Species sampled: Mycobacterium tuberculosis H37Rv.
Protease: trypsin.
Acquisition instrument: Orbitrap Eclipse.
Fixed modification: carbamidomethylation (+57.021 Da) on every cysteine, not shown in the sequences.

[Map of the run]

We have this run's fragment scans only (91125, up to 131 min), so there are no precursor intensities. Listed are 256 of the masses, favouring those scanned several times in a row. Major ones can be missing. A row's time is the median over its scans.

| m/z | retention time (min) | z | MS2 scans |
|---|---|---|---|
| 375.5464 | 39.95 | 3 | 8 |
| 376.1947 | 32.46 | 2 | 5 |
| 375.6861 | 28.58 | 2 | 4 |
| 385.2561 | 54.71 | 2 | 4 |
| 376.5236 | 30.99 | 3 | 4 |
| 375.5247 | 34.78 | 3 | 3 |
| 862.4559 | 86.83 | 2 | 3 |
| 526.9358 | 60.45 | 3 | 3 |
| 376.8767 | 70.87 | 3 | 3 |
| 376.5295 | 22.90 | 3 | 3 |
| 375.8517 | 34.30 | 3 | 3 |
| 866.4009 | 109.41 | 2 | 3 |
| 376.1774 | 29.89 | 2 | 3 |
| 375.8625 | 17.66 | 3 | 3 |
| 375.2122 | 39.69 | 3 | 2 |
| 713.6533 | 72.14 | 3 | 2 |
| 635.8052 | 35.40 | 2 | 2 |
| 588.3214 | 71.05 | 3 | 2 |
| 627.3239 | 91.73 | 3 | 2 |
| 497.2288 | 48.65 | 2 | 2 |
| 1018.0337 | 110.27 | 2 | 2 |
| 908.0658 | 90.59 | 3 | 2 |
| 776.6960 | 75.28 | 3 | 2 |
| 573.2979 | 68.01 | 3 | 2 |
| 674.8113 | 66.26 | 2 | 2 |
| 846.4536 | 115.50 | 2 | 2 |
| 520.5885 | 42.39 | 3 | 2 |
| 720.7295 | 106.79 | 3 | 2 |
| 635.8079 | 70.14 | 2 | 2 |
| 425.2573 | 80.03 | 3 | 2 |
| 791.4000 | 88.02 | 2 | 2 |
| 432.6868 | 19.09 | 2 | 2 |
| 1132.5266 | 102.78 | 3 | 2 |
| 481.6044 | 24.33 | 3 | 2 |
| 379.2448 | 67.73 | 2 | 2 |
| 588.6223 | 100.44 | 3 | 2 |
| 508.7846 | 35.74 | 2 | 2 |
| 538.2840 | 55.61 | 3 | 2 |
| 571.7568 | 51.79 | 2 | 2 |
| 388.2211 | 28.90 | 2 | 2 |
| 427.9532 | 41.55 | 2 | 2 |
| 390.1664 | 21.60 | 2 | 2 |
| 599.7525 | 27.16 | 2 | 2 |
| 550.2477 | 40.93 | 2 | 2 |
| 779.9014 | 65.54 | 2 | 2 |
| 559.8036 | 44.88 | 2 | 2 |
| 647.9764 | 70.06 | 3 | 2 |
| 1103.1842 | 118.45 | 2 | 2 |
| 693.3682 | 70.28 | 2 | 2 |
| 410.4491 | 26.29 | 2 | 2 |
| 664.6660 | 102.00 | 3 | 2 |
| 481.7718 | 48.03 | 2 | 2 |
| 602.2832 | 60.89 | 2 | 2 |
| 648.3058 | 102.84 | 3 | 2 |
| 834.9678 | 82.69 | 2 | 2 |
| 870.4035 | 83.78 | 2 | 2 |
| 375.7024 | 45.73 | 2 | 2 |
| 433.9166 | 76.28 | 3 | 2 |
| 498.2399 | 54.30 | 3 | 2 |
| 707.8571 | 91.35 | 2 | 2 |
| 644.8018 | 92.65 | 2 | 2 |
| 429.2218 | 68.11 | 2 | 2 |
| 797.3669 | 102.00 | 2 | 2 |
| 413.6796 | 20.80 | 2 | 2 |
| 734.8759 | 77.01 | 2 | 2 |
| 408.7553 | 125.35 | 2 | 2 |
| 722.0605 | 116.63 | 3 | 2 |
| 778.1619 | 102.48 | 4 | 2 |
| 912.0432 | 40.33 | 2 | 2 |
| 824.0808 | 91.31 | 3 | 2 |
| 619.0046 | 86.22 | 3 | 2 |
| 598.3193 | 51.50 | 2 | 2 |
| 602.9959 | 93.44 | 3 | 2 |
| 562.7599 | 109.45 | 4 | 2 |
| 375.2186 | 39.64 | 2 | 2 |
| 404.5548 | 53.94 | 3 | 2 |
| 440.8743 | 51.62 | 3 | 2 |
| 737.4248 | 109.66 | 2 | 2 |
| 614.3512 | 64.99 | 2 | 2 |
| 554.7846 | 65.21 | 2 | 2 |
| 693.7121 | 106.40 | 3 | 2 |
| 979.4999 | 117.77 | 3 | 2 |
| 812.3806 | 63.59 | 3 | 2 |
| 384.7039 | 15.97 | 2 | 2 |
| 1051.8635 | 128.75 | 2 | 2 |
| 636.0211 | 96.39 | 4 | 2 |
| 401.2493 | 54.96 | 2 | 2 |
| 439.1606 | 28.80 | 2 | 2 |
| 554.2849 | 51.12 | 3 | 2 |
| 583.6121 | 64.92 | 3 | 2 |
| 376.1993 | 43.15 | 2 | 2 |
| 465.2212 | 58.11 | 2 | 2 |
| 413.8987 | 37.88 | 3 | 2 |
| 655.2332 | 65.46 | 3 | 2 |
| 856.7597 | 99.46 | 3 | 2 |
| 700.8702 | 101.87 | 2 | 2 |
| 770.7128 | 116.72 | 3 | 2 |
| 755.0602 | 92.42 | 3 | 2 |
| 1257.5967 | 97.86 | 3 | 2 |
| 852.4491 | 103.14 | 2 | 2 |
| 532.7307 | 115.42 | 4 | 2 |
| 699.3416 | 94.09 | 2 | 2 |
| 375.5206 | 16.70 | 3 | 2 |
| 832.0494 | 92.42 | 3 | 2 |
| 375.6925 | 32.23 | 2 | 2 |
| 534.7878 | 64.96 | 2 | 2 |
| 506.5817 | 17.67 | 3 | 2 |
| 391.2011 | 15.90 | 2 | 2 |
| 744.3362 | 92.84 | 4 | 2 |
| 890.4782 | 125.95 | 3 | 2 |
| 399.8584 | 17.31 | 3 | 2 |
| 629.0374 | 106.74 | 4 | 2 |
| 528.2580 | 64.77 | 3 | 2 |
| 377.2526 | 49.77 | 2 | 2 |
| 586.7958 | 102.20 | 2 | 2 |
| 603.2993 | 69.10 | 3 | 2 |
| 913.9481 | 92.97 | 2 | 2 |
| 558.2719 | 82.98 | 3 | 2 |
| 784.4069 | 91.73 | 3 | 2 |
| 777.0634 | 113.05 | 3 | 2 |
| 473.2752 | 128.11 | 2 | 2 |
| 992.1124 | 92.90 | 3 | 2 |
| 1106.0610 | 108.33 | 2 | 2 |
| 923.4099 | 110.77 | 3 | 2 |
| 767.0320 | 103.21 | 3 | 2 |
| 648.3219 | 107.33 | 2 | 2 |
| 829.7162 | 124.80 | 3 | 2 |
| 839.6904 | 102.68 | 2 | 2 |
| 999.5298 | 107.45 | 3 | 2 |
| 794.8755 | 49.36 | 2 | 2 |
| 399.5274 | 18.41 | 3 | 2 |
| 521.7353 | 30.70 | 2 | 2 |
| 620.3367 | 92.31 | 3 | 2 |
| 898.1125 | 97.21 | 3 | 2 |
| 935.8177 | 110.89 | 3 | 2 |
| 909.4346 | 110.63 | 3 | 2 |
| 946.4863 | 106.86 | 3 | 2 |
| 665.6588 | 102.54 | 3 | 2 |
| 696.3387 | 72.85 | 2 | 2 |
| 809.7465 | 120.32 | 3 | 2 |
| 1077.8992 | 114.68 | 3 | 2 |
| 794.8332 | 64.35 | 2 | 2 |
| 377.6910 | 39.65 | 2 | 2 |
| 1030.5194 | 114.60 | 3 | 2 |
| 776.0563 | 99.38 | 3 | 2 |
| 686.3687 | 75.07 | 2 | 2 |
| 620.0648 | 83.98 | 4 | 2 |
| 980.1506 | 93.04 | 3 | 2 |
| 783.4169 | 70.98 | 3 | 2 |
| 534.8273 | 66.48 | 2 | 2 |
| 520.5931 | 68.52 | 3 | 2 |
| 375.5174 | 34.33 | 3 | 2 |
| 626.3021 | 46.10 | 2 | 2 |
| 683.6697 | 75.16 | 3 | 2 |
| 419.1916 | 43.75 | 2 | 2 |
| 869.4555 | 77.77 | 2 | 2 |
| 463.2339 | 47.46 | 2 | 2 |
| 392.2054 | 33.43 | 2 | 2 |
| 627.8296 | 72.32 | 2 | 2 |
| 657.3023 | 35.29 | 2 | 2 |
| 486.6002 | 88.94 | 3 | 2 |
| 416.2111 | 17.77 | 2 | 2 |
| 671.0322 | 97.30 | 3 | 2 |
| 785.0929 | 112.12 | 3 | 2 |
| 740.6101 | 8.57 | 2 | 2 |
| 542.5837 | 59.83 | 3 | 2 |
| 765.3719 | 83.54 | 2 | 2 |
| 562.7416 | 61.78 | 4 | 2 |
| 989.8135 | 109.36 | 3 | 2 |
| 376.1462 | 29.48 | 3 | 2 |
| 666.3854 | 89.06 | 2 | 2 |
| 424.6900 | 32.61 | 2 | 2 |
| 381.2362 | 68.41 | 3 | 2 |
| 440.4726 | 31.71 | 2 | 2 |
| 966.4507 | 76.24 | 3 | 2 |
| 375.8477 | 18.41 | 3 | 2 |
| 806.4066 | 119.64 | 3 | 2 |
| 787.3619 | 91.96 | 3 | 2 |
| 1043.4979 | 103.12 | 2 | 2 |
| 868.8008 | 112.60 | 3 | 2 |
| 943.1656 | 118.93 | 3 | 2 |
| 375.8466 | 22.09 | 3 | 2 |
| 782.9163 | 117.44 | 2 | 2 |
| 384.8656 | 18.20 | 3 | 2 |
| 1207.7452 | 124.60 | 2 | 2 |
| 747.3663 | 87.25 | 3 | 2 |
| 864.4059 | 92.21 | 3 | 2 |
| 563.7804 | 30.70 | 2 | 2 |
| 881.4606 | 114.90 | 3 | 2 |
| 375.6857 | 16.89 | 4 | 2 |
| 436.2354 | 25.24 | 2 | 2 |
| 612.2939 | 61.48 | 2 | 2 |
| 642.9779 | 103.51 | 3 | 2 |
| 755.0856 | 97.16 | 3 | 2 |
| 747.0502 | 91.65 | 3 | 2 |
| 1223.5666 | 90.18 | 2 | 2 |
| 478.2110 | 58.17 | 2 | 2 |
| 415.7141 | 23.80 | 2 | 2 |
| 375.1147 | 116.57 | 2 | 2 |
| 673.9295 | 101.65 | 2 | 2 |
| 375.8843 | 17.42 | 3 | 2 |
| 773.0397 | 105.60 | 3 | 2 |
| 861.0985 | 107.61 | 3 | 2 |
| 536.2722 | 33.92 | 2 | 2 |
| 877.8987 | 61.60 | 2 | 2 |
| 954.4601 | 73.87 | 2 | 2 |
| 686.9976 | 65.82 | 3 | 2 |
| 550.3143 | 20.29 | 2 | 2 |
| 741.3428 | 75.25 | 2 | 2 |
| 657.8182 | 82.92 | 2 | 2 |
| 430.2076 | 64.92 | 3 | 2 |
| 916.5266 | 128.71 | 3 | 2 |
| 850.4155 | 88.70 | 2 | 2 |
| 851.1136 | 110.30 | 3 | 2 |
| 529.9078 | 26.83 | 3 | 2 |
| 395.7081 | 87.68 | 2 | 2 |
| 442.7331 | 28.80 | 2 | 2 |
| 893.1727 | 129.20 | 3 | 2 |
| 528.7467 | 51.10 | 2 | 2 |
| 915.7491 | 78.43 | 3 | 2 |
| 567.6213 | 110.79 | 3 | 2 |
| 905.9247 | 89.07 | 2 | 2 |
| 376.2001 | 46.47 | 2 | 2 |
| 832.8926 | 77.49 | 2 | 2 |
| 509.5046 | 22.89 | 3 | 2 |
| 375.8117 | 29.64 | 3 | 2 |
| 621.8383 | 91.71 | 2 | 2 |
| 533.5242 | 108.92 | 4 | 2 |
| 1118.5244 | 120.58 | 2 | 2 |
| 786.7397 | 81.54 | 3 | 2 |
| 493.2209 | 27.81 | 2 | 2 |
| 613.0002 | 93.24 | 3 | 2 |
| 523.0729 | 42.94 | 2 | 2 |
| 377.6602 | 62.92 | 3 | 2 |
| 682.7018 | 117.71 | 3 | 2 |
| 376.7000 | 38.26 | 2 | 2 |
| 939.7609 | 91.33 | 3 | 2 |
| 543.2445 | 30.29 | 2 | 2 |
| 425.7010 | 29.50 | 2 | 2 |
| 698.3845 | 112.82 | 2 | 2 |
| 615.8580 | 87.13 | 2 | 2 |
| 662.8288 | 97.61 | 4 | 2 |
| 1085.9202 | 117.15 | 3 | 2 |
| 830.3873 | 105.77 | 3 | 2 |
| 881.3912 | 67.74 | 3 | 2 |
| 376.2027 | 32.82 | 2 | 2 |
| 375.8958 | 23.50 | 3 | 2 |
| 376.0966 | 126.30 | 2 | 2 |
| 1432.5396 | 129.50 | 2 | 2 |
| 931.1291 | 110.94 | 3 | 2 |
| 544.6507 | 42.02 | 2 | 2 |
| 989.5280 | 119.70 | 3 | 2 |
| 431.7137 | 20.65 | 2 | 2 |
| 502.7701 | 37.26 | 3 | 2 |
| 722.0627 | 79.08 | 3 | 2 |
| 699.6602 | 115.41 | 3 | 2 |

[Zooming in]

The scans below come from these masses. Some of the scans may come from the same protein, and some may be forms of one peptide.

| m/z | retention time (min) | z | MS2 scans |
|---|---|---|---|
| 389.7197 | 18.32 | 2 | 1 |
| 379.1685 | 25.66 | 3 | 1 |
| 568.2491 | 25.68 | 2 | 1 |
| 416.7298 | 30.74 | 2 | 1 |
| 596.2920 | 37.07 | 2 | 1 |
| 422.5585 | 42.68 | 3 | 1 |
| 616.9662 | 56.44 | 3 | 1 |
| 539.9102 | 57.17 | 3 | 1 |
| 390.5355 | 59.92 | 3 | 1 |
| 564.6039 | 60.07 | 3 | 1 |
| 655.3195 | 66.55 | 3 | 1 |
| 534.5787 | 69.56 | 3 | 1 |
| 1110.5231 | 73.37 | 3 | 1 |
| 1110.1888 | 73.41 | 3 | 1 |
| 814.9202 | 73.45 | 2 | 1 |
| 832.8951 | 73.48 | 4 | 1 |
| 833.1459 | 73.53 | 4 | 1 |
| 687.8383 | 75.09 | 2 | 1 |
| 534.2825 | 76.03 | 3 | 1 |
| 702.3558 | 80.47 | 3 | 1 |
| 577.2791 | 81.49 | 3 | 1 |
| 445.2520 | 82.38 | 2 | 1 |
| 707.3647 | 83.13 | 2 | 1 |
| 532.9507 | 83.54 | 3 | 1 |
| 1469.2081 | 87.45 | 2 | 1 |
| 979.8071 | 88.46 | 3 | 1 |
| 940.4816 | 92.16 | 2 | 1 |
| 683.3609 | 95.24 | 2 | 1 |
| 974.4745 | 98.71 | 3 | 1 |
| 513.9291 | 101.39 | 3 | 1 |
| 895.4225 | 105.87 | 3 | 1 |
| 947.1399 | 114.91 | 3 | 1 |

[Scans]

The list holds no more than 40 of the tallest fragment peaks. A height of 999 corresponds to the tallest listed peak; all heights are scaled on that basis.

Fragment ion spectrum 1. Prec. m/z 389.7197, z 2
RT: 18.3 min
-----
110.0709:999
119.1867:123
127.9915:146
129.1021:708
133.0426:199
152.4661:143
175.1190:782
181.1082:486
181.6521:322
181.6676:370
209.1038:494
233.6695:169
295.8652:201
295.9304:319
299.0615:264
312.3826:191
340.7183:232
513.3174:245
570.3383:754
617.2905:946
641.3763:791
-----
Fragment assignments:
* 110.07 = immonium H
* 175.12 = y_1
* 181.11 = a_2
* 209.10 = b_2
* 513.32 = y_5
* 570.34 = y_6
* 641.38 = y_7
Peptide: HAGPAAVR - 99%
Protein: Acyl-CoA dehydrogenase IpdE2 (ipdE2, I6YCF5)

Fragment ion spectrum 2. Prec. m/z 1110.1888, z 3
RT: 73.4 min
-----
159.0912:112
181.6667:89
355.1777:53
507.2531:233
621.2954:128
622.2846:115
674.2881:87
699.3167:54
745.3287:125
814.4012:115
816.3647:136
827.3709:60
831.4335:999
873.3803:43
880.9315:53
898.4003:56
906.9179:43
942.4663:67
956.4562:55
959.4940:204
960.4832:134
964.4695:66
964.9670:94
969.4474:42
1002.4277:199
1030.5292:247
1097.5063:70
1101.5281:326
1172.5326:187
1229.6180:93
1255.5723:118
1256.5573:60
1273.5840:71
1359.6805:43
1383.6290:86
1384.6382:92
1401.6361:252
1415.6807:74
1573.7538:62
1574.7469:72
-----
Fragment assignments:
* 159.09 = immonium W
* 355.18 = internal-PAW
* 507.25 = y_5
* 621.30 = y_6
* 674.29 = b_6
* 745.33 = b_7
* 814.40 = y_8-NH3
* 816.36 = b_8
* 831.43 = y_8
* 873.38 = b_9
* 898.40 = b_18-NH3^2
* 906.92 = b_18^2
* 942.47 = y_9-NH3
* 959.49 = y_9
* 964.47 = y_19^2
* 964.97 = y_19^2 M+1
* 1002.43 = b_10
* 1030.53 = y_10
* 1172.53 = b_12
* 1229.62 = y_12
* 1255.57 = b_13-H2O
* 1256.56 = b_13-NH3
* 1273.58 = b_13
* 1383.63 = b_14-H2O
* 1384.64 = b_14-H2O M+1
* 1401.64 = b_14
* 1415.68 = y_14
* 1573.75 = y_16
* 1574.75 = y_16 M+1
Peptide: TNSSFHAAGEVATQPAWGTGEQAAQPLNGSTSR - 99%
Protein: 4-hydroxyphenylalkanoate adenylyltransferase (fadD29, P95141)

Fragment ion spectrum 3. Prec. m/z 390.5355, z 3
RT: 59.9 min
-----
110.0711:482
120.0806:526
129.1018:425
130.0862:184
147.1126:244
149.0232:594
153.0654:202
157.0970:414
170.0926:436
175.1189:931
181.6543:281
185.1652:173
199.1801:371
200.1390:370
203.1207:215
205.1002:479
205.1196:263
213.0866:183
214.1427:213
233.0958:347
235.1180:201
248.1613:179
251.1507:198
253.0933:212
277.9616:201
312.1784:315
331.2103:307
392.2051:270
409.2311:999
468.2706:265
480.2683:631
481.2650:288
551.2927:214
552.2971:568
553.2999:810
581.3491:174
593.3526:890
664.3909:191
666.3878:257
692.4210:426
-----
Fragment assignments:
* 110.07 = immonium H
* 175.12 = y_1
* 205.12 = y_3^2
* 312.18 = y_2
* 392.21 = y_3-NH3
* 409.23 = y_3
* 480.27 = y_4
* 593.35 = y_5
* 692.42 = y_6
Peptide: NMTMVLAPHR - 99%
Protein: Translation initiation factor IF-3 (infC, P9WKJ9)

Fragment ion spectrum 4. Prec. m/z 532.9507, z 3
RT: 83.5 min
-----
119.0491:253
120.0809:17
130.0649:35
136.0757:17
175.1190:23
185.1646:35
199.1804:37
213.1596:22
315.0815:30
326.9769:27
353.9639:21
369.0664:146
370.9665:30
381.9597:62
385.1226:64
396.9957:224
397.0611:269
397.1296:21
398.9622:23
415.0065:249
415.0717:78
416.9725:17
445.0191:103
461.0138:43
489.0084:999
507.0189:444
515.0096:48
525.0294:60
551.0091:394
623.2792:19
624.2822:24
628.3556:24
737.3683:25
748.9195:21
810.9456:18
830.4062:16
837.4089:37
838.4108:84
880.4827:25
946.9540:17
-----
Fragment assignments:
* 175.12 = y_1
* 185.16 = a_2
* 213.16 = b_2
* 628.36 = y_5
Peptide: LVTPSPGTSEGPWLR - 60%
Protein: 4-hydroxyphenylalkanoate adenylyltransferase (fadD29, P95141), if the peptide is right

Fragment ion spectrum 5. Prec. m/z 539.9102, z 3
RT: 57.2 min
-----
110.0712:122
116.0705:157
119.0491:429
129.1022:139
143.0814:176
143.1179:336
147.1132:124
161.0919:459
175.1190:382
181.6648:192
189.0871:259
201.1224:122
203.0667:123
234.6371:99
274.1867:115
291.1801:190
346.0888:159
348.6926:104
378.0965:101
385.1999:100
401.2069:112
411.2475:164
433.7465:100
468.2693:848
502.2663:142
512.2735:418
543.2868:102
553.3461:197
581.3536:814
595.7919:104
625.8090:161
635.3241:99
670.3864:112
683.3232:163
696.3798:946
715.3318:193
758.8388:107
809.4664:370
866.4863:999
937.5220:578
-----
Fragment assignments:
* 110.07 = immonium H
* 161.09 = a_2
* 175.12 = y_1
* 189.09 = b_2
* 203.07 = internal-SD
* 234.64 = y_4^2
* 274.19 = y_2
* 291.18 = y_5^2
* 346.09 = internal-DDD
* 348.69 = y_6^2
* 378.10 = internal-DDM(ox)
* 411.25 = y_3
* 433.75 = y_8^2
* 468.27 = y_4
* 581.35 = y_5
* 696.38 = y_6
* 758.84 = y_14^2
* 809.47 = y_7
* 866.49 = y_8
* 937.52 = y_9
Peptide: TSDDDM(ox)AGLDLGHVR - 99%
Protein: 4-hydroxyphenylalkanoate adenylyltransferase (fadD29, P95141)

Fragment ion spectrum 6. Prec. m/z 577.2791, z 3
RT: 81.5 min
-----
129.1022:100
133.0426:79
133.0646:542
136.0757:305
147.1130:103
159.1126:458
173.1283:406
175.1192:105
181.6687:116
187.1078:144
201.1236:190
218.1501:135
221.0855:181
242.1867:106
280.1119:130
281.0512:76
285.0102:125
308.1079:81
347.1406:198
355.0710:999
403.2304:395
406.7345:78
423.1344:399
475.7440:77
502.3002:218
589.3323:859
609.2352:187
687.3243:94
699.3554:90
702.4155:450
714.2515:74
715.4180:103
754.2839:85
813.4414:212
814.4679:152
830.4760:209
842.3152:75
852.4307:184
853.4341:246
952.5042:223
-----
Fragment assignments:
* 129.10 = y_1-H2O
* 133.04 = immonium C(cam)
* 136.08 = immonium Y
* 147.11 = y_1
* 159.11 = a_2
* 187.11 = b_2
* 201.12 = y_2-NH3
* 218.15 = y_2
* 280.11 = internal-CF-CO
* 308.11 = internal-CF
* 347.14 = b_3
* 403.23 = y_4
* 406.73 = y_8-H2O^2
* 423.13 = internal-CFD
* 502.30 = y_5
* 589.33 = y_6
* 609.24 = b_5
* 702.42 = y_7
* 754.28 = b_6-H2O
* 813.44 = y_8-NH3
* 830.48 = y_8
Peptide: SVCFDYQQLSVGQAK - 99%
Protein: 4-hydroxyphenylalkanoate adenylyltransferase (fadD29, P95141)

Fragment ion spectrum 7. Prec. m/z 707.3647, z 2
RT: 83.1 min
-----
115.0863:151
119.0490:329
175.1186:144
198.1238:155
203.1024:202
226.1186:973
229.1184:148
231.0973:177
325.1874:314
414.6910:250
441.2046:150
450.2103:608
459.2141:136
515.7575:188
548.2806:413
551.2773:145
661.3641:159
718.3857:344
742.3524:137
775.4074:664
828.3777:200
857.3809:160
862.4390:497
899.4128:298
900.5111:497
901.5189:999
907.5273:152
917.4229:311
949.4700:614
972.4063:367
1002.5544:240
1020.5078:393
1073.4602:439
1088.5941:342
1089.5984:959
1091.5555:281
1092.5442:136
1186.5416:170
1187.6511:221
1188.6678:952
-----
Fragment assignments:
* 203.10 = a_2
* 231.10 = b_2
* 907.53 = y_8
Peptide: TEFEGQVYILSK - 35%
Protein: Elongation factor Tu (tuf, P9WNN1), if the peptide is right

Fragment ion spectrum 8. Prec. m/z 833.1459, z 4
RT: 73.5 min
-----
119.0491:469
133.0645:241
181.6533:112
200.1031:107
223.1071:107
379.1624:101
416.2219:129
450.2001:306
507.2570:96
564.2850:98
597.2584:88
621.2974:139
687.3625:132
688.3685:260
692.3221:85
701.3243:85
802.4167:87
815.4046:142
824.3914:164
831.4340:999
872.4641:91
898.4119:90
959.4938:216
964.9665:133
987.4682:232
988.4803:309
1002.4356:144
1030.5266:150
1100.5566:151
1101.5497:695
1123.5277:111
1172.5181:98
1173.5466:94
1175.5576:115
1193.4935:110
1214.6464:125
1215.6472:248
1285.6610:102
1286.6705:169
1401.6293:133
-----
Fragment assignments:
* 200.10 = internal-QA
* 416.22 = y_8^2
* 507.26 = y_5
* 621.30 = y_6
* 692.32 = b_14-H2O^2
* 701.32 = b_14^2
* 831.43 = y_8
* 898.41 = b_18-NH3^2
* 959.49 = y_9
* 1002.44 = b_10
* 1030.53 = y_10
* 1101.55 = y_11
* 1172.52 = b_12
* 1401.63 = b_14
Peptide: TNSSFHAAGEVATQPAWGTGEQAAQPLNGSTSR with an M+1 precursor - 90%
Protein: 4-hydroxyphenylalkanoate adenylyltransferase (fadD29, P95141)

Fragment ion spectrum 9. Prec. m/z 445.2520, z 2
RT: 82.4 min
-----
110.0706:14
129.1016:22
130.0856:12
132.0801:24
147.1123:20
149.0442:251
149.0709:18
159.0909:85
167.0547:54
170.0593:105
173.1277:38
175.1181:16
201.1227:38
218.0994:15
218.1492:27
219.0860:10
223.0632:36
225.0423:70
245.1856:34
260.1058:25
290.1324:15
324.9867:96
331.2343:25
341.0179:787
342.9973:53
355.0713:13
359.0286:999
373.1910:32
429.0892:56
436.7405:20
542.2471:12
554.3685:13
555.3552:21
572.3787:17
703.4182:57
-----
Fragment assignments:
* 129.10 = y_1-H2O
* 130.09 = y_1-NH3
* 147.11 = y_1
* 159.09 = immonium W
* 201.12 = y_2-NH3
* 218.15 = y_2
* 290.13 = a_2
* 331.23 = y_3
* 436.74 = prec-NH3^2
* 542.25 = b_4-NH3
* 555.36 = y_5-NH3
* 572.38 = y_5
* 703.42 = y_6
Peptide: WMQLLAK - 90%
Protein: 4-hydroxyphenylalkanoate adenylyltransferase (fadD29, P95141) (or a close relative)

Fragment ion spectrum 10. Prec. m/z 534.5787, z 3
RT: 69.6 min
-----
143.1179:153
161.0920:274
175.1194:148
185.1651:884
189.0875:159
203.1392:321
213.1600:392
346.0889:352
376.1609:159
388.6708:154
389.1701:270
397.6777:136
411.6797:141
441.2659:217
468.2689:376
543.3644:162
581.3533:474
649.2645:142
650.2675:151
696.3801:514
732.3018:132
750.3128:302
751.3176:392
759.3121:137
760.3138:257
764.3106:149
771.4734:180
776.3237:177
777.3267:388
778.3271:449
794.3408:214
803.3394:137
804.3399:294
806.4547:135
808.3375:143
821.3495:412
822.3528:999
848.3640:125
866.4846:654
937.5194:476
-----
Against scan 5, this peptide measures about 15.99 Da lighter. Recurring here: that scan's b_2, y_1, y_4, y_5, y_6, y_8 and y_9.
Fragment assignments:
* 161.09 = a_2
* 175.12 = y_1
* 189.09 = b_2
* 346.09 = internal-DDD
* 468.27 = y_4
* 581.35 = y_5
* 696.38 = y_6
* 866.48 = y_8
* 937.52 = y_9
Peptide: TSDDDMAGLDLGHVR - 99%
Protein: 4-hydroxyphenylalkanoate adenylyltransferase (fadD29, P95141)

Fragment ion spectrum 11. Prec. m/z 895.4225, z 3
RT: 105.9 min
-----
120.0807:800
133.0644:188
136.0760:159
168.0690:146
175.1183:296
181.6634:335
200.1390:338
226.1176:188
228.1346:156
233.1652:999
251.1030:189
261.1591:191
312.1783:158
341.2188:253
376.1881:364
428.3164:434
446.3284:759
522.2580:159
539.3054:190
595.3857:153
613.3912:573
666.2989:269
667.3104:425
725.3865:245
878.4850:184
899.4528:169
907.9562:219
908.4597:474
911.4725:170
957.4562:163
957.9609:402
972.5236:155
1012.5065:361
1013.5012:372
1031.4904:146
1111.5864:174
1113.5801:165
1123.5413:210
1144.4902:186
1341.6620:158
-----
Fragment assignments:
* 120.08 = immonium F
* 136.08 = immonium Y
* 175.12 = y_1
* 226.12 = internal-PAG
* 233.17 = a_2
* 261.16 = b_2
* 312.18 = y_2
* 376.19 = b_3
* 539.31 = y_4
* 725.39 = y_5
* 899.45 = y_15-NH3^2
* 907.96 = y_15^2
* 911.47 = y_6
* 1012.51 = y_7
* 1013.50 = y_7 M+1
* 1111.59 = y_8
* 1341.66 = y_10
Peptide: FIDYDTDPAGFTETVTWWQVHR - 99%
Protein: 4-hydroxyphenylalkanoate adenylyltransferase (fadD29, P95141)

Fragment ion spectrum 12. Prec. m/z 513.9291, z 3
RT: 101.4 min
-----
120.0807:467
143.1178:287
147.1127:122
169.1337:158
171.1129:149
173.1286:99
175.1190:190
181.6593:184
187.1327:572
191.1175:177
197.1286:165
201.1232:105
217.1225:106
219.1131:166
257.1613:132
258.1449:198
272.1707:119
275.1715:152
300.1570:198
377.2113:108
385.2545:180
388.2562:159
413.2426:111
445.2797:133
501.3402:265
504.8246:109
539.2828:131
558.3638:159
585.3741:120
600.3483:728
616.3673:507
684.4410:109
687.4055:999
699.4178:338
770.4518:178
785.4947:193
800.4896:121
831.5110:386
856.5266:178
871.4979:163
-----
Fragment assignments:
* 120.08 = immonium F
* 147.11 = y_1
* 191.12 = a_2
* 219.11 = b_2
* 257.16 = y_2-H2O
* 258.14 = y_2-NH3
* 275.17 = y_2
* 300.16 = internal-LAD
* 388.26 = y_3
* 413.24 = internal-LADL
* 501.34 = y_4
* 616.37 = y_5
* 687.41 = y_6
* 800.49 = y_7
Peptide: FAMSESSLADLLQK - 99%
Protein: 4-hydroxyphenylalkanoate adenylyltransferase (fadD29, P95141)
Probably mixed in: LGTDGLLTAVSQLPR/3 at m/z 514.29, with b_2 171.11, y_1 175.12, y_2 272.17, y_3 385.25, y_5 600.35, y_6 699.42, y_7 770.45, y_8 871.50

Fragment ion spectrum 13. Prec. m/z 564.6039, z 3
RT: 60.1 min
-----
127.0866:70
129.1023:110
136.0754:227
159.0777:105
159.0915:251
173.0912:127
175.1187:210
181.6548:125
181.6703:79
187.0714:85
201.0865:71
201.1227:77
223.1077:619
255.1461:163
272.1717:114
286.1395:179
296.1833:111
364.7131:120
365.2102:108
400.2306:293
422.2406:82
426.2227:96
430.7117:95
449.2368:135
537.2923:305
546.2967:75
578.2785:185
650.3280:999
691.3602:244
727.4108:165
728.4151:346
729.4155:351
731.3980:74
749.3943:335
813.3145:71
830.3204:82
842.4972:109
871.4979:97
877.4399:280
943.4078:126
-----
Fragment assignments:
* 136.08 = immonium Y
* 173.09 = a_2
* 175.12 = y_1
* 201.09 = b_2
* 255.15 = y_2-NH3
* 272.17 = y_2
* 400.23 = y_4
* 650.33 = y_6
* 749.39 = y_7
* 830.32 = b_9
* 943.41 = b_10
Peptide: AENGSEGANLVSYGAPR - 90%
Protein: 4-hydroxyphenylalkanoate adenylyltransferase (fadD29, P95141)
Probably mixed in: SYWIENSTK/2 at m/z 564.27, with y_4 449.24, y_5 578.28, y_6 691.36, y_7 877.44

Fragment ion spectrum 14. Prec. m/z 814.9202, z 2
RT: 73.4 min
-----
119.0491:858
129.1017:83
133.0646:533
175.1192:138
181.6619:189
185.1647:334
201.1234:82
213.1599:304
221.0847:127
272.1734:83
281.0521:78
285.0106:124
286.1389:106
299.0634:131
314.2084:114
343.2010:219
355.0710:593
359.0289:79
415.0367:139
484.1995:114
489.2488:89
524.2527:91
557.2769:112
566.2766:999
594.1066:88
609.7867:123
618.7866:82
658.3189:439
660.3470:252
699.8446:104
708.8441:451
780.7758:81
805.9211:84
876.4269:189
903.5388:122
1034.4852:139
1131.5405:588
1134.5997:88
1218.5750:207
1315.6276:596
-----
Fragment assignments:
* 175.12 = y_1
* 185.16 = a_2
* 201.12 = internal-VT
* 213.16 = b_2
* 286.14 = internal-TPS
* 314.21 = b_3
* 489.25 = y_3-NH3
* 557.28 = y_10-H2O^2
* 566.28 = y_10^2
* 609.79 = y_11^2
* 658.32 = y_12^2
* 660.35 = y_5
* 699.84 = y_13-H2O^2
* 708.84 = y_13^2
* 805.92 = prec-H2O^2
* 876.43 = y_7
* 1034.49 = y_9
* 1131.54 = y_10
* 1218.58 = y_11
* 1315.63 = y_12
Peptide: LVTPSPGTSEGPW(diox)LR - 85%
Protein: 4-hydroxyphenylalkanoate adenylyltransferase (fadD29, P95141)

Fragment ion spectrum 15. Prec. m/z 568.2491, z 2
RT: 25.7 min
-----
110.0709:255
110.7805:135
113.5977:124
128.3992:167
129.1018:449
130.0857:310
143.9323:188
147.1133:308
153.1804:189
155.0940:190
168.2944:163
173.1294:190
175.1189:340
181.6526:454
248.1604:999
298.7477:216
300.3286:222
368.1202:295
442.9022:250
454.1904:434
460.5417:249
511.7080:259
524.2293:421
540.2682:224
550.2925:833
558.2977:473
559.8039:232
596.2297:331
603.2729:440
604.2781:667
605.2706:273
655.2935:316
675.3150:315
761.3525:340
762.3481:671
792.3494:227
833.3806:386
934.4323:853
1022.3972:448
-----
Fragment assignments:
* 110.07 = immonium H
* 129.10 = y_1-H2O
* 130.09 = y_1-NH3
* 147.11 = y_1
* 248.16 = y_2
* 368.12 = internal-DDH
* 454.19 = y_7^2
* 511.71 = y_8^2
* 540.27 = y_4
* 596.23 = b_5
* 655.29 = y_5
* 792.35 = y_6
* 1022.40 = y_8
Peptide: IDDHDYETK - 99%
Protein: Translation initiation factor IF-3 (infC, P9WKJ9)

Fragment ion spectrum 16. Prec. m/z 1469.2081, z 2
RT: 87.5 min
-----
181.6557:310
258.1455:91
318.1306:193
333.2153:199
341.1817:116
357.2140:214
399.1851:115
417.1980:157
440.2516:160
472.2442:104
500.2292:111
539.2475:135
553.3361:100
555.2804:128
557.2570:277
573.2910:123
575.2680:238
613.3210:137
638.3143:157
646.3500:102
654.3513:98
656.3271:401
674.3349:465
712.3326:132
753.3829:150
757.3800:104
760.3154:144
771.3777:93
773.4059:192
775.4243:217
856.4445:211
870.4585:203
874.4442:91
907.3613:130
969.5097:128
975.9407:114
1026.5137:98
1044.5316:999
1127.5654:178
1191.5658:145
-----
Fragment assignments:
* 258.15 = internal-VTG
* 318.13 = b_3
* 333.22 = y_3
* 357.21 = internal-VTGV
* 399.19 = b_4-H2O
* 417.20 = b_4
* 500.23 = b_5-H2O
* 557.26 = b_6-H2O
* 575.27 = b_6
* 656.33 = b_7-H2O
* 674.33 = b_7
* 773.41 = b_8
* 775.42 = y_7
* 856.44 = b_9-H2O
* 874.44 = b_9
* 975.94 = y_18^2
* 1026.51 = y_10-H2O
* 1044.53 = y_10
* 1127.57 = y_11-CH4SO
* 1191.57 = y_11
Peptide: TTDVTGVVTLPEGTEM(ox)VM(ox)PGDNTNISVK - 90%
Protein: Elongation factor Tu (tuf, P9WNN1)

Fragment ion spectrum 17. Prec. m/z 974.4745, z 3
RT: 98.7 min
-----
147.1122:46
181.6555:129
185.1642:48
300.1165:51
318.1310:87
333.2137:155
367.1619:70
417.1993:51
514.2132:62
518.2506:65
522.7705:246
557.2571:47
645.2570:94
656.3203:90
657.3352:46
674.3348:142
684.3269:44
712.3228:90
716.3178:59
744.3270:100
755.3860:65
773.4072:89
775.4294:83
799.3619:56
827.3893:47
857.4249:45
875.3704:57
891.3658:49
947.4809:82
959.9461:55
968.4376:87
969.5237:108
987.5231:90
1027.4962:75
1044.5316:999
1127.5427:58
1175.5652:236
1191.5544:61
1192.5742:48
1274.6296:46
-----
Against scan 16, the neutral mass is about 16.00 Da lighter. The peaks in common include scan 16's b_3, b_4, b_7, b_8, y_3, y_7 and y_10. Shifted by that mass: scan 16's y_11 to 1175.57.
Fragment assignments:
* 147.11 = y_1
* 300.12 = b_3-H2O
* 318.13 = b_3
* 333.21 = y_3
* 417.20 = b_4
* 514.21 = internal-PEGTE
* 518.25 = b_5
* 522.77 = y_10^2
* 557.26 = b_6-H2O
* 656.32 = b_7-H2O
* 674.33 = b_7
* 755.39 = b_8-H2O
* 773.41 = b_8
* 775.43 = y_7
* 947.48 = y_9
* 969.52 = b_10-H2O
* 987.52 = b_10
* 1027.50 = y_10-NH3
* 1044.53 = y_10
* 1175.57 = y_11
* 1274.63 = y_12
Peptide: TTDVTGVVTLPEGTEM(ox)VMPGDNTNISVK - 90%
Protein: Elongation factor Tu (tuf, P9WNN1)

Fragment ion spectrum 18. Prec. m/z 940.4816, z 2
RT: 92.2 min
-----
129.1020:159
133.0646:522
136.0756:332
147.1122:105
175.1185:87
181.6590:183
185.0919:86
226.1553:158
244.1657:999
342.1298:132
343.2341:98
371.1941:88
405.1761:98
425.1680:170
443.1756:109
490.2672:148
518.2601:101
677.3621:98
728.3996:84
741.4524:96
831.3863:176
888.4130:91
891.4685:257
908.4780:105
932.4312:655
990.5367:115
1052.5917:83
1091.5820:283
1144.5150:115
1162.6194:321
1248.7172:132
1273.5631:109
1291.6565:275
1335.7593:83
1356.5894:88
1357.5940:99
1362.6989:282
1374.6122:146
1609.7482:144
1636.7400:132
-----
Fragment assignments:
* 136.08 = immonium Y
* 175.12 = y_1
* 185.09 = b_2
* 371.19 = internal-GLAE
* 405.18 = b_4
* 490.27 = a_5
* 518.26 = b_5
* 728.40 = y_8
* 891.47 = y_9
* 990.54 = y_10
* 1091.58 = y_11
* 1162.62 = y_12
* 1291.66 = y_13
* 1362.70 = y_14
Peptide: PSYGLAEATVYVATAGPGR - 99%
Protein: 4-hydroxyphenylalkanoate adenylyltransferase (fadD29, P95141)

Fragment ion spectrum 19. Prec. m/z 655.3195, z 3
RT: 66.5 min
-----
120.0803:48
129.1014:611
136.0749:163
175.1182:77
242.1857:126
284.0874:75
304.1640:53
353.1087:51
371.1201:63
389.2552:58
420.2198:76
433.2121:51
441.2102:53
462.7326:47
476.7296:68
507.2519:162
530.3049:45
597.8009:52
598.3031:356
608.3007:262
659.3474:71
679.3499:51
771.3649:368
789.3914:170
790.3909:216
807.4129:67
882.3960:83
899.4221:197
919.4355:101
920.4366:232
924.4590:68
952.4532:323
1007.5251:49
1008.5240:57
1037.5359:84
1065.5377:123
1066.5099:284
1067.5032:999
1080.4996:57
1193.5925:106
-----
Fragment assignments:
* 120.08 = immonium F
* 136.07 = immonium Y
* 175.12 = y_1
* 420.22 = y_4
* 441.21 = y_8-H2O^2
* 476.73 = b_8^2
* 507.25 = y_5
* 608.30 = y_6
* 771.36 = y_7
* 789.39 = b_7
* 882.40 = y_8-NH3
* 899.42 = y_8
* 924.46 = a_8
* 952.45 = b_8
* 1037.54 = a_9
* 1065.54 = b_9
* 1193.59 = b_10
Peptide: FERPSTAYLQYTSGSTR - 99%
Protein: 4-hydroxyphenylalkanoate adenylyltransferase (fadD29, P95141)
Probably mixed in: IKFEMEQNLR/2 at m/z 654.34, with b_2 242.19, b_3 389.26, y_4 530.30, y_5 659.35, y_6 790.39, y_7 919.44

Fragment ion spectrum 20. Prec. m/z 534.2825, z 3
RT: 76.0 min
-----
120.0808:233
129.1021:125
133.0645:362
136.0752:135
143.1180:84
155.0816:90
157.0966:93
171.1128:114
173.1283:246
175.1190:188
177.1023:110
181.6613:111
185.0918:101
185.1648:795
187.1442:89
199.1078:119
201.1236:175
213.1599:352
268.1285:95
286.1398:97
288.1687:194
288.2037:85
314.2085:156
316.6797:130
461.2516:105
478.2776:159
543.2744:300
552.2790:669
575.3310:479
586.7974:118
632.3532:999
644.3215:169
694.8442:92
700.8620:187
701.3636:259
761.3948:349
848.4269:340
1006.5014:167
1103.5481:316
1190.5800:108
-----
Compared with scan 14, the neutral mass is about 28.00 Da lighter. Shared peaks include that scan's b_2, b_3 and y_1. Moved by the same mass, divided by the ion's charge: that scan's y_5 to 632.35, y_7 to 848.43, y_9 to 1006.50, y_10 to 1103.55, y_10^2 to 552.28.
Fragment assignments:
* 155.08 = internal-PG
* 157.10 = internal-PS-CO
* 171.11 = internal-TP-CO
* 173.13 = internal-VT-CO
* 175.12 = y_1
* 185.09 = internal-PS
* 185.16 = a_2
* 199.11 = internal-TP
* 201.12 = internal-VT
* 213.16 = b_2
* 268.13 = internal-TPS-H2O
* 286.14 = internal-TPS
* 288.17 = y_4^2
* 288.20 = y_2
* 314.21 = b_3
* 316.68 = y_5^2
* 461.25 = y_3-NH3
* 478.28 = y_3
* 543.27 = y_10-H2O^2
* 552.28 = y_10^2
* 575.33 = y_4
* 632.35 = y_5
* 644.32 = y_12^2
* 694.84 = y_13^2
* 761.39 = y_6
* 848.43 = y_7
* 1006.50 = y_9
* 1103.55 = y_10
* 1190.58 = y_11
Peptide: LVTPSPGTSEGPW(kyn)LR - 90%
Protein: 4-hydroxyphenylalkanoate adenylyltransferase (fadD29, P95141)

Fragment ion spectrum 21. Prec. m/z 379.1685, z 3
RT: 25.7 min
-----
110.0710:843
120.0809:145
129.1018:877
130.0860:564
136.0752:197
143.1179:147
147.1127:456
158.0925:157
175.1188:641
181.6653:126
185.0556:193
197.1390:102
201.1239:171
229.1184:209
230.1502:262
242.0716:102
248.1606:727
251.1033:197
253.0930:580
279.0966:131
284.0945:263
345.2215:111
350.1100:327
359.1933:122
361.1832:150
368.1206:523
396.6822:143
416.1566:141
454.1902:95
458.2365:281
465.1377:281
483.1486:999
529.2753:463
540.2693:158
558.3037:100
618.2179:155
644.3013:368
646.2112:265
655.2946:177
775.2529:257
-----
Same neutral mass as scan 15, at another charge and at about the same time. Recurring here: scan 15's y_1, y_2, y_4, y_5 and y_7^2.
Fragment assignments:
* 110.07 = immonium H
* 129.10 = y_1-H2O
* 130.09 = y_1-NH3
* 136.08 = immonium Y
* 147.11 = y_1
* 201.12 = a_2
* 229.12 = b_2
* 230.15 = y_2-H2O
* 248.16 = y_2
* 359.19 = y_3-H2O
* 368.12 = internal-DDH
* 396.68 = y_6^2
* 416.16 = internal-HDY
* 454.19 = y_7^2
* 483.15 = internal-DDHD
* 540.27 = y_4
* 655.29 = y_5
Peptide: IDDHDYETK - 99%
Protein: Translation initiation factor IF-3 (infC, P9WKJ9)
Probably mixed in: IDAPADR/2 at m/z 379.20, with y_1 175.12, y_3 361.18, y_4 458.24, y_5 529.28, y_6 644.30

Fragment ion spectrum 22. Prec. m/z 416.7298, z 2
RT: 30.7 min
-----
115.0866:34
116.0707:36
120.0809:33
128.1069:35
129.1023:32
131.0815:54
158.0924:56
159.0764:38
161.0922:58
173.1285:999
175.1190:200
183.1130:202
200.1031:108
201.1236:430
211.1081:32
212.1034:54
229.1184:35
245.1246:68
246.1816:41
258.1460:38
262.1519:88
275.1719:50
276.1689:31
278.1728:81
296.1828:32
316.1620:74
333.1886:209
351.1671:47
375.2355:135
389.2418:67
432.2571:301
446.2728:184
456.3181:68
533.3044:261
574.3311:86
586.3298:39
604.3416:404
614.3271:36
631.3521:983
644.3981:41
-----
Fragment assignments:
* 158.09 = y_1-NH3
* 175.12 = y_1
* 201.12 = a_2
* 211.11 = b_2-H2O
* 229.12 = b_2
* 245.12 = y_2-NH3
* 258.15 = internal-VAS
* 262.15 = y_2
* 375.24 = y_3
* 446.27 = y_4
* 533.30 = y_5
* 586.33 = y_6-H2O
* 604.34 = y_6
Peptide: EVASAISR - 99%
Protein: 4-hydroxyphenylalkanoate adenylyltransferase (fadD29, P95141)

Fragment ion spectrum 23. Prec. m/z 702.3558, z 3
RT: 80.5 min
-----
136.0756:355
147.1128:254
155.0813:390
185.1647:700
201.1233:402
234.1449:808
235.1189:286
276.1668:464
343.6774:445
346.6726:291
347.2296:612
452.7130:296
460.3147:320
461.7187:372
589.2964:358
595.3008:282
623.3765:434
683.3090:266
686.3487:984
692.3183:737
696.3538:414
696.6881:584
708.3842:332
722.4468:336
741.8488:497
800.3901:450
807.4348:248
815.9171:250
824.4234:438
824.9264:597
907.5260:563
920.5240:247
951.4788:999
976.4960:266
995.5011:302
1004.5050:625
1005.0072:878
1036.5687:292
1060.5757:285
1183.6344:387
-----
Fragment assignments:
* 136.08 = immonium Y
* 147.11 = y_1
* 155.08 = b_2
* 201.12 = internal-LS
* 234.14 = y_2
* 235.12 = internal-PH
* 346.67 = b_7^2
* 347.23 = y_3
* 452.71 = b_9-H2O^2
* 460.31 = y_4
* 461.72 = b_9^2
* 623.38 = y_5
* 683.31 = b_13-H2O^2
* 692.32 = b_13^2
* 696.35 = prec-H2O^3
* 696.69 = prec-NH3^3
* 722.45 = y_6
* 741.85 = b_14^2
* 815.92 = y_14-NH3^2
* 824.42 = y_14^2
* 824.93 = y_14^2 M+1
* 907.53 = y_8
* 995.50 = y_18-H2O^2
* 1004.51 = y_18^2
* 1005.01 = y_18^2 M+1
* 1036.57 = y_9
* 1183.63 = y_10
Peptide: PGTTTPHTEFEGQVYILSK - 99%
Protein: Elongation factor Tu (tuf, P9WNN1)

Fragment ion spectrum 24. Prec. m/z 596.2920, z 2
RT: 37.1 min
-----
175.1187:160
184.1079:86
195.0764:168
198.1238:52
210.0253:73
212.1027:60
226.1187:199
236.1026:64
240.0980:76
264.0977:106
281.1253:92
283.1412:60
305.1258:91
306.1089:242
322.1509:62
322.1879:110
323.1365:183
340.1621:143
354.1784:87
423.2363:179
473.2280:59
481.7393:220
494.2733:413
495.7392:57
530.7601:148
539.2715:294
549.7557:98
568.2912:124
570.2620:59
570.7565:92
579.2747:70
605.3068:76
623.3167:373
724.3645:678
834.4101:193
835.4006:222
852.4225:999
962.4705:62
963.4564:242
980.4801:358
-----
Fragment assignments:
* 175.12 = y_1
* 184.11 = a_2
* 195.08 = b_2-NH3
* 198.12 = internal-PQ-CO
* 212.10 = b_2
* 226.12 = internal-PQ
* 322.15 = b_3-H2O
* 322.19 = y_2
* 323.14 = b_3-NH3
* 340.16 = b_3
* 354.18 = internal-PQQ
* 423.24 = y_3
* 481.74 = y_8-H2O^2
* 494.27 = y_4
* 530.76 = y_9-NH3^2
* 539.27 = y_9^2
* 605.31 = y_5-H2O
* 623.32 = y_5
* 724.36 = y_6
* 834.41 = y_7-H2O
* 835.40 = y_7-NH3
* 852.42 = y_7
* 962.47 = y_8-H2O
* 963.46 = y_8-NH3
* 980.48 = y_8
Peptide: NPQQTEATFR - 99%
Protein: 4-hydroxyphenylalkanoate adenylyltransferase (fadD29, P95141)

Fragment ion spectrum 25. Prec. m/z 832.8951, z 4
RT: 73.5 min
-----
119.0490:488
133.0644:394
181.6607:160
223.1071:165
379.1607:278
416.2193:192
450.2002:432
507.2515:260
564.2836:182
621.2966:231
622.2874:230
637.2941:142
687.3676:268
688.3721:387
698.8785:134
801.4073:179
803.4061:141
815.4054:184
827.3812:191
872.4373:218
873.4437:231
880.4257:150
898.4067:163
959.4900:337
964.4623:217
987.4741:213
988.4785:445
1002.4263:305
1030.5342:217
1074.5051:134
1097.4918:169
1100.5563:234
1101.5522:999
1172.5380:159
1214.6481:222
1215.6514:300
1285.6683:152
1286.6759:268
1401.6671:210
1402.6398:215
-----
Same neutral mass as scan 2, in a different charge state and at about the same time. The peaks in common include that scan's b_10, b_12, b_14, y_5, y_6, y_9, y_10 and y_19^2.
Fragment assignments:
* 416.22 = y_8^2
* 507.25 = y_5
* 621.30 = y_6
* 637.29 = b_13^2
* 880.43 = y_17^2
* 898.41 = b_18-NH3^2
* 959.49 = y_9
* 964.46 = y_19^2
* 1002.43 = b_10
* 1030.53 = y_10
* 1101.55 = y_11
* 1172.54 = b_12
* 1401.67 = b_14
* 1402.64 = b_28-H2O^2
Peptide: TNSSFHAAGEVATQPAWGTGEQAAQPLNGSTSR - 90%
Protein: 4-hydroxyphenylalkanoate adenylyltransferase (fadD29, P95141)
Probably mixed in: SYQAILDANPGSVEAK/2 at m/z 831.92, with b_3 379.16, b_4 450.20, y_7 687.37, y_8 801.41, y_10 987.47, y_11 1100.56

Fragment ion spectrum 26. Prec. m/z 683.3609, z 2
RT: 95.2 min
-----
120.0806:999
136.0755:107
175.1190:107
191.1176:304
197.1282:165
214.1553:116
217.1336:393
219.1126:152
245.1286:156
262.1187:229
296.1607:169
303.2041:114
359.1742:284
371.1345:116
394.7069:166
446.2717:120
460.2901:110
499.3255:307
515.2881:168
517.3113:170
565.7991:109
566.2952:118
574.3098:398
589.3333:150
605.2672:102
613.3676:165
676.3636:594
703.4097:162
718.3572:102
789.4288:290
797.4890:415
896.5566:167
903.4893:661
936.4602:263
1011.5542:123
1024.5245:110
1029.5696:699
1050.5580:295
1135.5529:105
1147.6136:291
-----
Fragment assignments:
* 120.08 = immonium F
* 175.12 = y_1
* 191.12 = a_2
* 217.13 = internal-PF-CO
* 219.11 = b_2
* 245.13 = internal-PF
* 262.12 = internal-FN
* 359.17 = internal-PFN
* 460.29 = y_4
* 565.80 = y_10-NH3^2
* 574.31 = y_10^2
* 589.33 = y_5
* 676.36 = y_6
* 903.49 = y_8
* 1050.56 = y_9
* 1147.61 = y_10
Peptide: FAPFNLSETAIR - 99%
Protein: 4-hydroxyphenylalkanoate adenylyltransferase (fadD29, P95141)

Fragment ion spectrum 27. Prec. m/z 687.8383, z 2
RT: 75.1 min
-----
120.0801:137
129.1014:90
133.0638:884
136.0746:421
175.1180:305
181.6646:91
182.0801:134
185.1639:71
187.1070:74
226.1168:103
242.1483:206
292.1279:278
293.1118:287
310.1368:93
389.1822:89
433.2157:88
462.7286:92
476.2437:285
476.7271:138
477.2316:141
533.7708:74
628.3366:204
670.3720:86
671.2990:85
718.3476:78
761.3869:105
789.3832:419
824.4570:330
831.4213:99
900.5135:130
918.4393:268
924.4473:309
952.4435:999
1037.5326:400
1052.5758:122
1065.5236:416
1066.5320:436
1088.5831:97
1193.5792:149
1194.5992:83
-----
Relative to scan 19, this peptide measures about 589.27 Da lighter. The peaks in common include scan 19's b_7, b_8, b_8^2, b_9 and b_10.
Fragment assignments:
* 120.08 = immonium F
* 136.07 = immonium Y
* 182.08 = y_1
* 242.15 = internal-LQ
* 292.13 = y_2-H2O
* 293.11 = y_2-NH3
* 310.14 = y_2
* 433.22 = b_3
* 476.24 = internal-AYLQ
* 476.73 = b_8^2
* 477.23 = b_8^2 M+1
* 718.35 = b_6
* 761.39 = a_7
* 789.38 = b_7
* 924.45 = y_8-H2O
* 952.44 = b_8
* 1037.53 = a_9
* 1065.52 = b_9
* 1066.53 = b_9 M+1
* 1193.58 = b_10
Peptide: FERPSTAYLQY - 99%
Protein: 4-hydroxyphenylalkanoate adenylyltransferase (fadD29, P95141)

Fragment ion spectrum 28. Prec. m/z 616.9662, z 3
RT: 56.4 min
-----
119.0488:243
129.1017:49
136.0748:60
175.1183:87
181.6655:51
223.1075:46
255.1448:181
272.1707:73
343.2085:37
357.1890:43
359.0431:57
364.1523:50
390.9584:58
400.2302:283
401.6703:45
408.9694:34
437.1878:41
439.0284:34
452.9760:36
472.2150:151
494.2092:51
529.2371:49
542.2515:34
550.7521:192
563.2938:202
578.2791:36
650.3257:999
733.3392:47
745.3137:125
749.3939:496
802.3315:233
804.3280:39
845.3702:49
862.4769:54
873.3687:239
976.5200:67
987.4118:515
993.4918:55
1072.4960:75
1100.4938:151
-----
Compared with scan 13, this peptide measures about 157.09 Da heavier. The peaks in common include scan 13's y_1, y_2, y_4, y_6 and y_7. Moved by the same mass: that scan's b_9 to 987.41 (b_10 here), b_10 to 1100.49 (b_11 here).
Fragment assignments:
* 136.07 = immonium Y
* 175.12 = y_1
* 255.14 = y_2-NH3
* 272.17 = y_2
* 343.21 = y_3
* 357.19 = b_3
* 364.15 = b_7-H2O^2
* 400.23 = y_4
* 401.67 = b_8^2
* 437.19 = b_9^2
* 472.22 = b_4
* 494.21 = b_10^2
* 529.24 = b_5
* 550.75 = b_11^2
* 563.29 = y_5
* 650.33 = y_6
* 745.31 = b_7
* 749.39 = y_7
* 802.33 = b_8
* 845.37 = a_9
* 862.48 = y_8
* 873.37 = b_9
* 976.52 = y_9
* 987.41 = b_10
* 1072.50 = a_11
* 1100.49 = b_11
Peptide: RAEN(deam)GSEGANLVSYGAPR - 99%
Protein: 4-hydroxyphenylalkanoate adenylyltransferase (fadD29, P95141)

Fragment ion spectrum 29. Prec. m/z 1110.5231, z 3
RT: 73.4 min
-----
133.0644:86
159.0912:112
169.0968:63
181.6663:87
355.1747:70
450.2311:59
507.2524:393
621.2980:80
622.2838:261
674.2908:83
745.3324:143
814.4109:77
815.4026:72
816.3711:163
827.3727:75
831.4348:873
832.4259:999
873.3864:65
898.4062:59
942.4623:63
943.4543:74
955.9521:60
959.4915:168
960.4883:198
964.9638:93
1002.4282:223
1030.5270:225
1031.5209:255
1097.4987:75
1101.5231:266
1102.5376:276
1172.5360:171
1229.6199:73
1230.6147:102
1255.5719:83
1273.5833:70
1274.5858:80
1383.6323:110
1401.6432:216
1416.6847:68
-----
Compared with scan 25, this peptide measures about 1.00 Da heavier. Shared peaks include scan 25's b_10, b_12, b_14 and y_5. Shifted by that mass, divided by the ion's charge: scan 25's y_6 to 622.28, y_9 to 960.49, y_10 to 1031.52, y_11 to 1102.54, y_19^2 to 964.96.
Fragment assignments:
* 159.09 = immonium W
* 169.10 = internal-PA
* 450.23 = y_4
* 507.25 = y_5
* 622.28 = y_6
* 674.29 = b_6
* 745.33 = b_7
* 814.41 = y_8-H2O
* 815.40 = y_8-NH3
* 816.37 = b_8
* 832.43 = y_8
* 873.39 = b_9
* 898.41 = b_18-NH3^2
* 942.46 = y_9-H2O
* 943.45 = y_9-NH3
* 955.95 = y_19-H2O^2
* 960.49 = y_9
* 964.96 = y_19^2
* 1002.43 = b_10
* 1031.52 = y_10
* 1102.54 = y_11
* 1172.54 = b_12
* 1230.61 = y_12
* 1255.57 = b_13-H2O
* 1273.58 = b_13
* 1274.59 = b_13 M+1
* 1383.63 = b_14-H2O
* 1401.64 = b_14
* 1416.68 = y_14
Peptide: TNSSFHAAGEVATQPAWGTGEQAAQPLN(deam)GSTSR - 98%
Protein: 4-hydroxyphenylalkanoate adenylyltransferase (fadD29, P95141)

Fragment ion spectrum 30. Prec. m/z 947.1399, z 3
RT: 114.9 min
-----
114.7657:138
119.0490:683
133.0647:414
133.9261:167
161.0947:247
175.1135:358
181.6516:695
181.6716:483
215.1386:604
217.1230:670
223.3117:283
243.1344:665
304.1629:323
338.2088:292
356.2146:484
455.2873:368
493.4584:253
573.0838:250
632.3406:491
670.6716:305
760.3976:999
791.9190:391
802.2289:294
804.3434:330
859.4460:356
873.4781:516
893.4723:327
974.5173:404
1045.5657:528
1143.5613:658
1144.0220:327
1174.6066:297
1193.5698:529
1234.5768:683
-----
Fragment assignments:
* 215.14 = a_2
* 243.13 = b_2
* 338.21 = b_3-H2O
* 356.21 = b_3
* 455.29 = b_4
* 632.34 = y_6
* 760.40 = y_7
* 873.48 = y_8
* 893.47 = b_9-H2O
* 974.52 = y_9
* 1045.57 = y_10
* 1174.61 = y_11
Peptide: ELLVVDGANHYPEDIEATIQEITGGR - 90%
Protein: 4-hydroxyphenylalkanoate adenylyltransferase (fadD29, P95141)

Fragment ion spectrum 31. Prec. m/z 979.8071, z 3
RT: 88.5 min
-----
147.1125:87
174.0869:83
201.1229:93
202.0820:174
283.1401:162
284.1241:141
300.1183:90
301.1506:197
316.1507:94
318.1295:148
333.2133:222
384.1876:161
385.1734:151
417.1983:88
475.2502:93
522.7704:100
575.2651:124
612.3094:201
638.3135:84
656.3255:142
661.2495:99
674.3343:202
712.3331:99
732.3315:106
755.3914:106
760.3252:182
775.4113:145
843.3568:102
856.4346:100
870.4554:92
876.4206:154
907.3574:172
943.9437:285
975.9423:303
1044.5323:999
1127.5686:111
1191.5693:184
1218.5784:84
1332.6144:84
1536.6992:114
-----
Same neutral mass as scan 16, in a different charge state. Shared peaks include that scan's b_3, b_4, b_6, b_7, y_3, y_10, y_11 and y_18^2.
Fragment assignments:
* 147.11 = y_1
* 201.12 = internal-VT
* 284.12 = internal-PEG
* 300.12 = b_3-H2O
* 316.15 = internal-TDV
* 318.13 = b_3
* 333.21 = y_3
* 385.17 = internal-PEGT
* 417.20 = b_4
* 522.77 = y_10^2
* 575.27 = b_6
* 656.33 = b_7-H2O
* 661.25 = internal-PEGTEM(ox)
* 674.33 = b_7
* 755.39 = b_8-H2O
* 856.43 = b_9-H2O
* 943.94 = y_18-CH4SO^2
* 975.94 = y_18^2
* 1044.53 = y_10
* 1127.57 = y_11-CH4SO
* 1191.57 = y_11
Peptide: TTDVTGVVTLPEGTEM(ox)VM(ox)PGDNTNISVK - 90%
Protein: Elongation factor Tu (tuf, P9WNN1)

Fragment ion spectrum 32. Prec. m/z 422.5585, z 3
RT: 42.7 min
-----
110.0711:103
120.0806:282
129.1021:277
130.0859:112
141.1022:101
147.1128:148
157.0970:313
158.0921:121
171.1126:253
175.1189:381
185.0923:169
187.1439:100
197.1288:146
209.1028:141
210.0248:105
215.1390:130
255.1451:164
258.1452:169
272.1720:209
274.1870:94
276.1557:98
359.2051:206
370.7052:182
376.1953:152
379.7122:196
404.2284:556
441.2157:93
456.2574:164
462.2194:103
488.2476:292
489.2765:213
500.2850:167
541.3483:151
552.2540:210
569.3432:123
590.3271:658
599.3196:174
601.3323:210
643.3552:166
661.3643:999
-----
Fragment assignments:
* 110.07 = immonium H
* 158.09 = y_1-NH3
* 175.12 = y_1
* 209.10 = b_2
* 255.15 = y_2-NH3
* 272.17 = y_2
* 359.21 = y_3
* 488.25 = y_4
* 552.25 = b_6
* 601.33 = y_5
Peptide: AHGSAQLLESPR - 99%
Protein: Acyl-CoA dehydrogenase IpdE2 (ipdE2, I6YCF5)

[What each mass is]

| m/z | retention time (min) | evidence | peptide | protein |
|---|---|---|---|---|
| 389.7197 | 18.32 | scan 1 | HAGPAAVR | ipdE2 |
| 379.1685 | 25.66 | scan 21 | IDDHDYETK | infC |
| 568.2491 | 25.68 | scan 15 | IDDHDYETK | infC |
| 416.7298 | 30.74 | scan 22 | EVASAISR | fadD29 |
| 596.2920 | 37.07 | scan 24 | NPQQTEATFR | fadD29 |
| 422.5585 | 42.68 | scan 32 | AHGSAQLLESPR | ipdE2 |
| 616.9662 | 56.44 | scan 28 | RAEN(deam)GSEGANLVSYGAPR | fadD29 |
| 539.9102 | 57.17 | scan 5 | TSDDDM(ox)AGLDLGHVR | fadD29 |
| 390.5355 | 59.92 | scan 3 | NMTMVLAPHR | infC |
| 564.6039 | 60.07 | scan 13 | AENGSEGANLVSYGAPR | fadD29 |
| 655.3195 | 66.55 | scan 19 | FERPSTAYLQYTSGSTR | fadD29 |
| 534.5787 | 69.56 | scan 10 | TSDDDMAGLDLGHVR | fadD29 |
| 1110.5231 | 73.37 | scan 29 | TNSSFHAAGEVATQPAWGTGEQAAQPLN(deam)GSTSR | fadD29 |
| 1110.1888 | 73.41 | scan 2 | TNSSFHAAGEVATQPAWGTGEQAAQPLNGSTSR | fadD29 |
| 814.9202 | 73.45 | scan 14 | LVTPSPGTSEGPW(diox)LR | fadD29 |
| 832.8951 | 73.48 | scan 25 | TNSSFHAAGEVATQPAWGTGEQAAQPLNGSTSR | fadD29 |
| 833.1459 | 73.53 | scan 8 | TNSSFHAAGEVATQPAWGTGEQAAQPLNGSTSR with an M+1 precursor | fadD29 |
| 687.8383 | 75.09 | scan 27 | FERPSTAYLQY | fadD29 |
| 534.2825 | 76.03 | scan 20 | LVTPSPGTSEGPW(kyn)LR | fadD29 |
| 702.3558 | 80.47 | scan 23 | PGTTTPHTEFEGQVYILSK | tuf |
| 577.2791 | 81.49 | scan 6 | SVCFDYQQLSVGQAK | fadD29 |
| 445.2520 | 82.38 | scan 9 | WMQLLAK | fadD29 (or a close relative) |
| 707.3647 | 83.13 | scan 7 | TEFEGQVYILSK (only a guess) | tuf, if the peptide is right |
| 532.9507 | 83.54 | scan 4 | LVTPSPGTSEGPWLR (uncertain) | fadD29, if the peptide is right |
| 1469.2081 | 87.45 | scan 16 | TTDVTGVVTLPEGTEM(ox)VM(ox)PGDNTNISVK | tuf |
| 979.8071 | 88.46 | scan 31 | TTDVTGVVTLPEGTEM(ox)VM(ox)PGDNTNISVK | tuf |
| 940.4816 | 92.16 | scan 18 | PSYGLAEATVYVATAGPGR | fadD29 |
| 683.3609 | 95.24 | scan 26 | FAPFNLSETAIR | fadD29 |
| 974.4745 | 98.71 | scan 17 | TTDVTGVVTLPEGTEM(ox)VMPGDNTNISVK | tuf |
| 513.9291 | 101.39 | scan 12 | FAMSESSLADLLQK | fadD29 |
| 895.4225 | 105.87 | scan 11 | FIDYDTDPAGFTETVTWWQVHR | fadD29 |
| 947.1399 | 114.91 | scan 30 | ELLVVDGANHYPEDIEATIQEITGGR | fadD29 |

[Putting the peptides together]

- Scans 1 and 32: 2 peptides of Acyl-CoA dehydrogenase IpdE2 (ipdE2, I6YCF5). These scans cover residues 21-28 and 293-304 of its 318 residues.
- Scans 2, 5, 6, 8, 9, 10, 11, 12, 13, 14, 18, 19, 20, 22, 24, 25, 26, 27, 28, 29 and 30: 16 peptides of 4-hydroxyphenylalkanoate adenylyltransferase (fadD29, P95141). These scans cover residues 3-49, 62-83, 200-216, 291-297, 317-331, 352-382, 386-418, 455-464, 467-481, 501-526 and 566-573 of its 619 residues. 1 of the peptides could also come from a close relative. Scan 4 may belong here too.
- Scans 3, 15 and 21: 2 peptides of Translation initiation factor IF-3 (infC, P9WKJ9). These scans cover residues 94-102 and 160-169 of its 201 residues.
- Scans 16, 17, 23 and 31: 2 peptides of Elongation factor Tu (tuf, P9WNN1). These scans cover residues 298-316 and 337-364 of its 396 residues. Scan 7 may belong here too.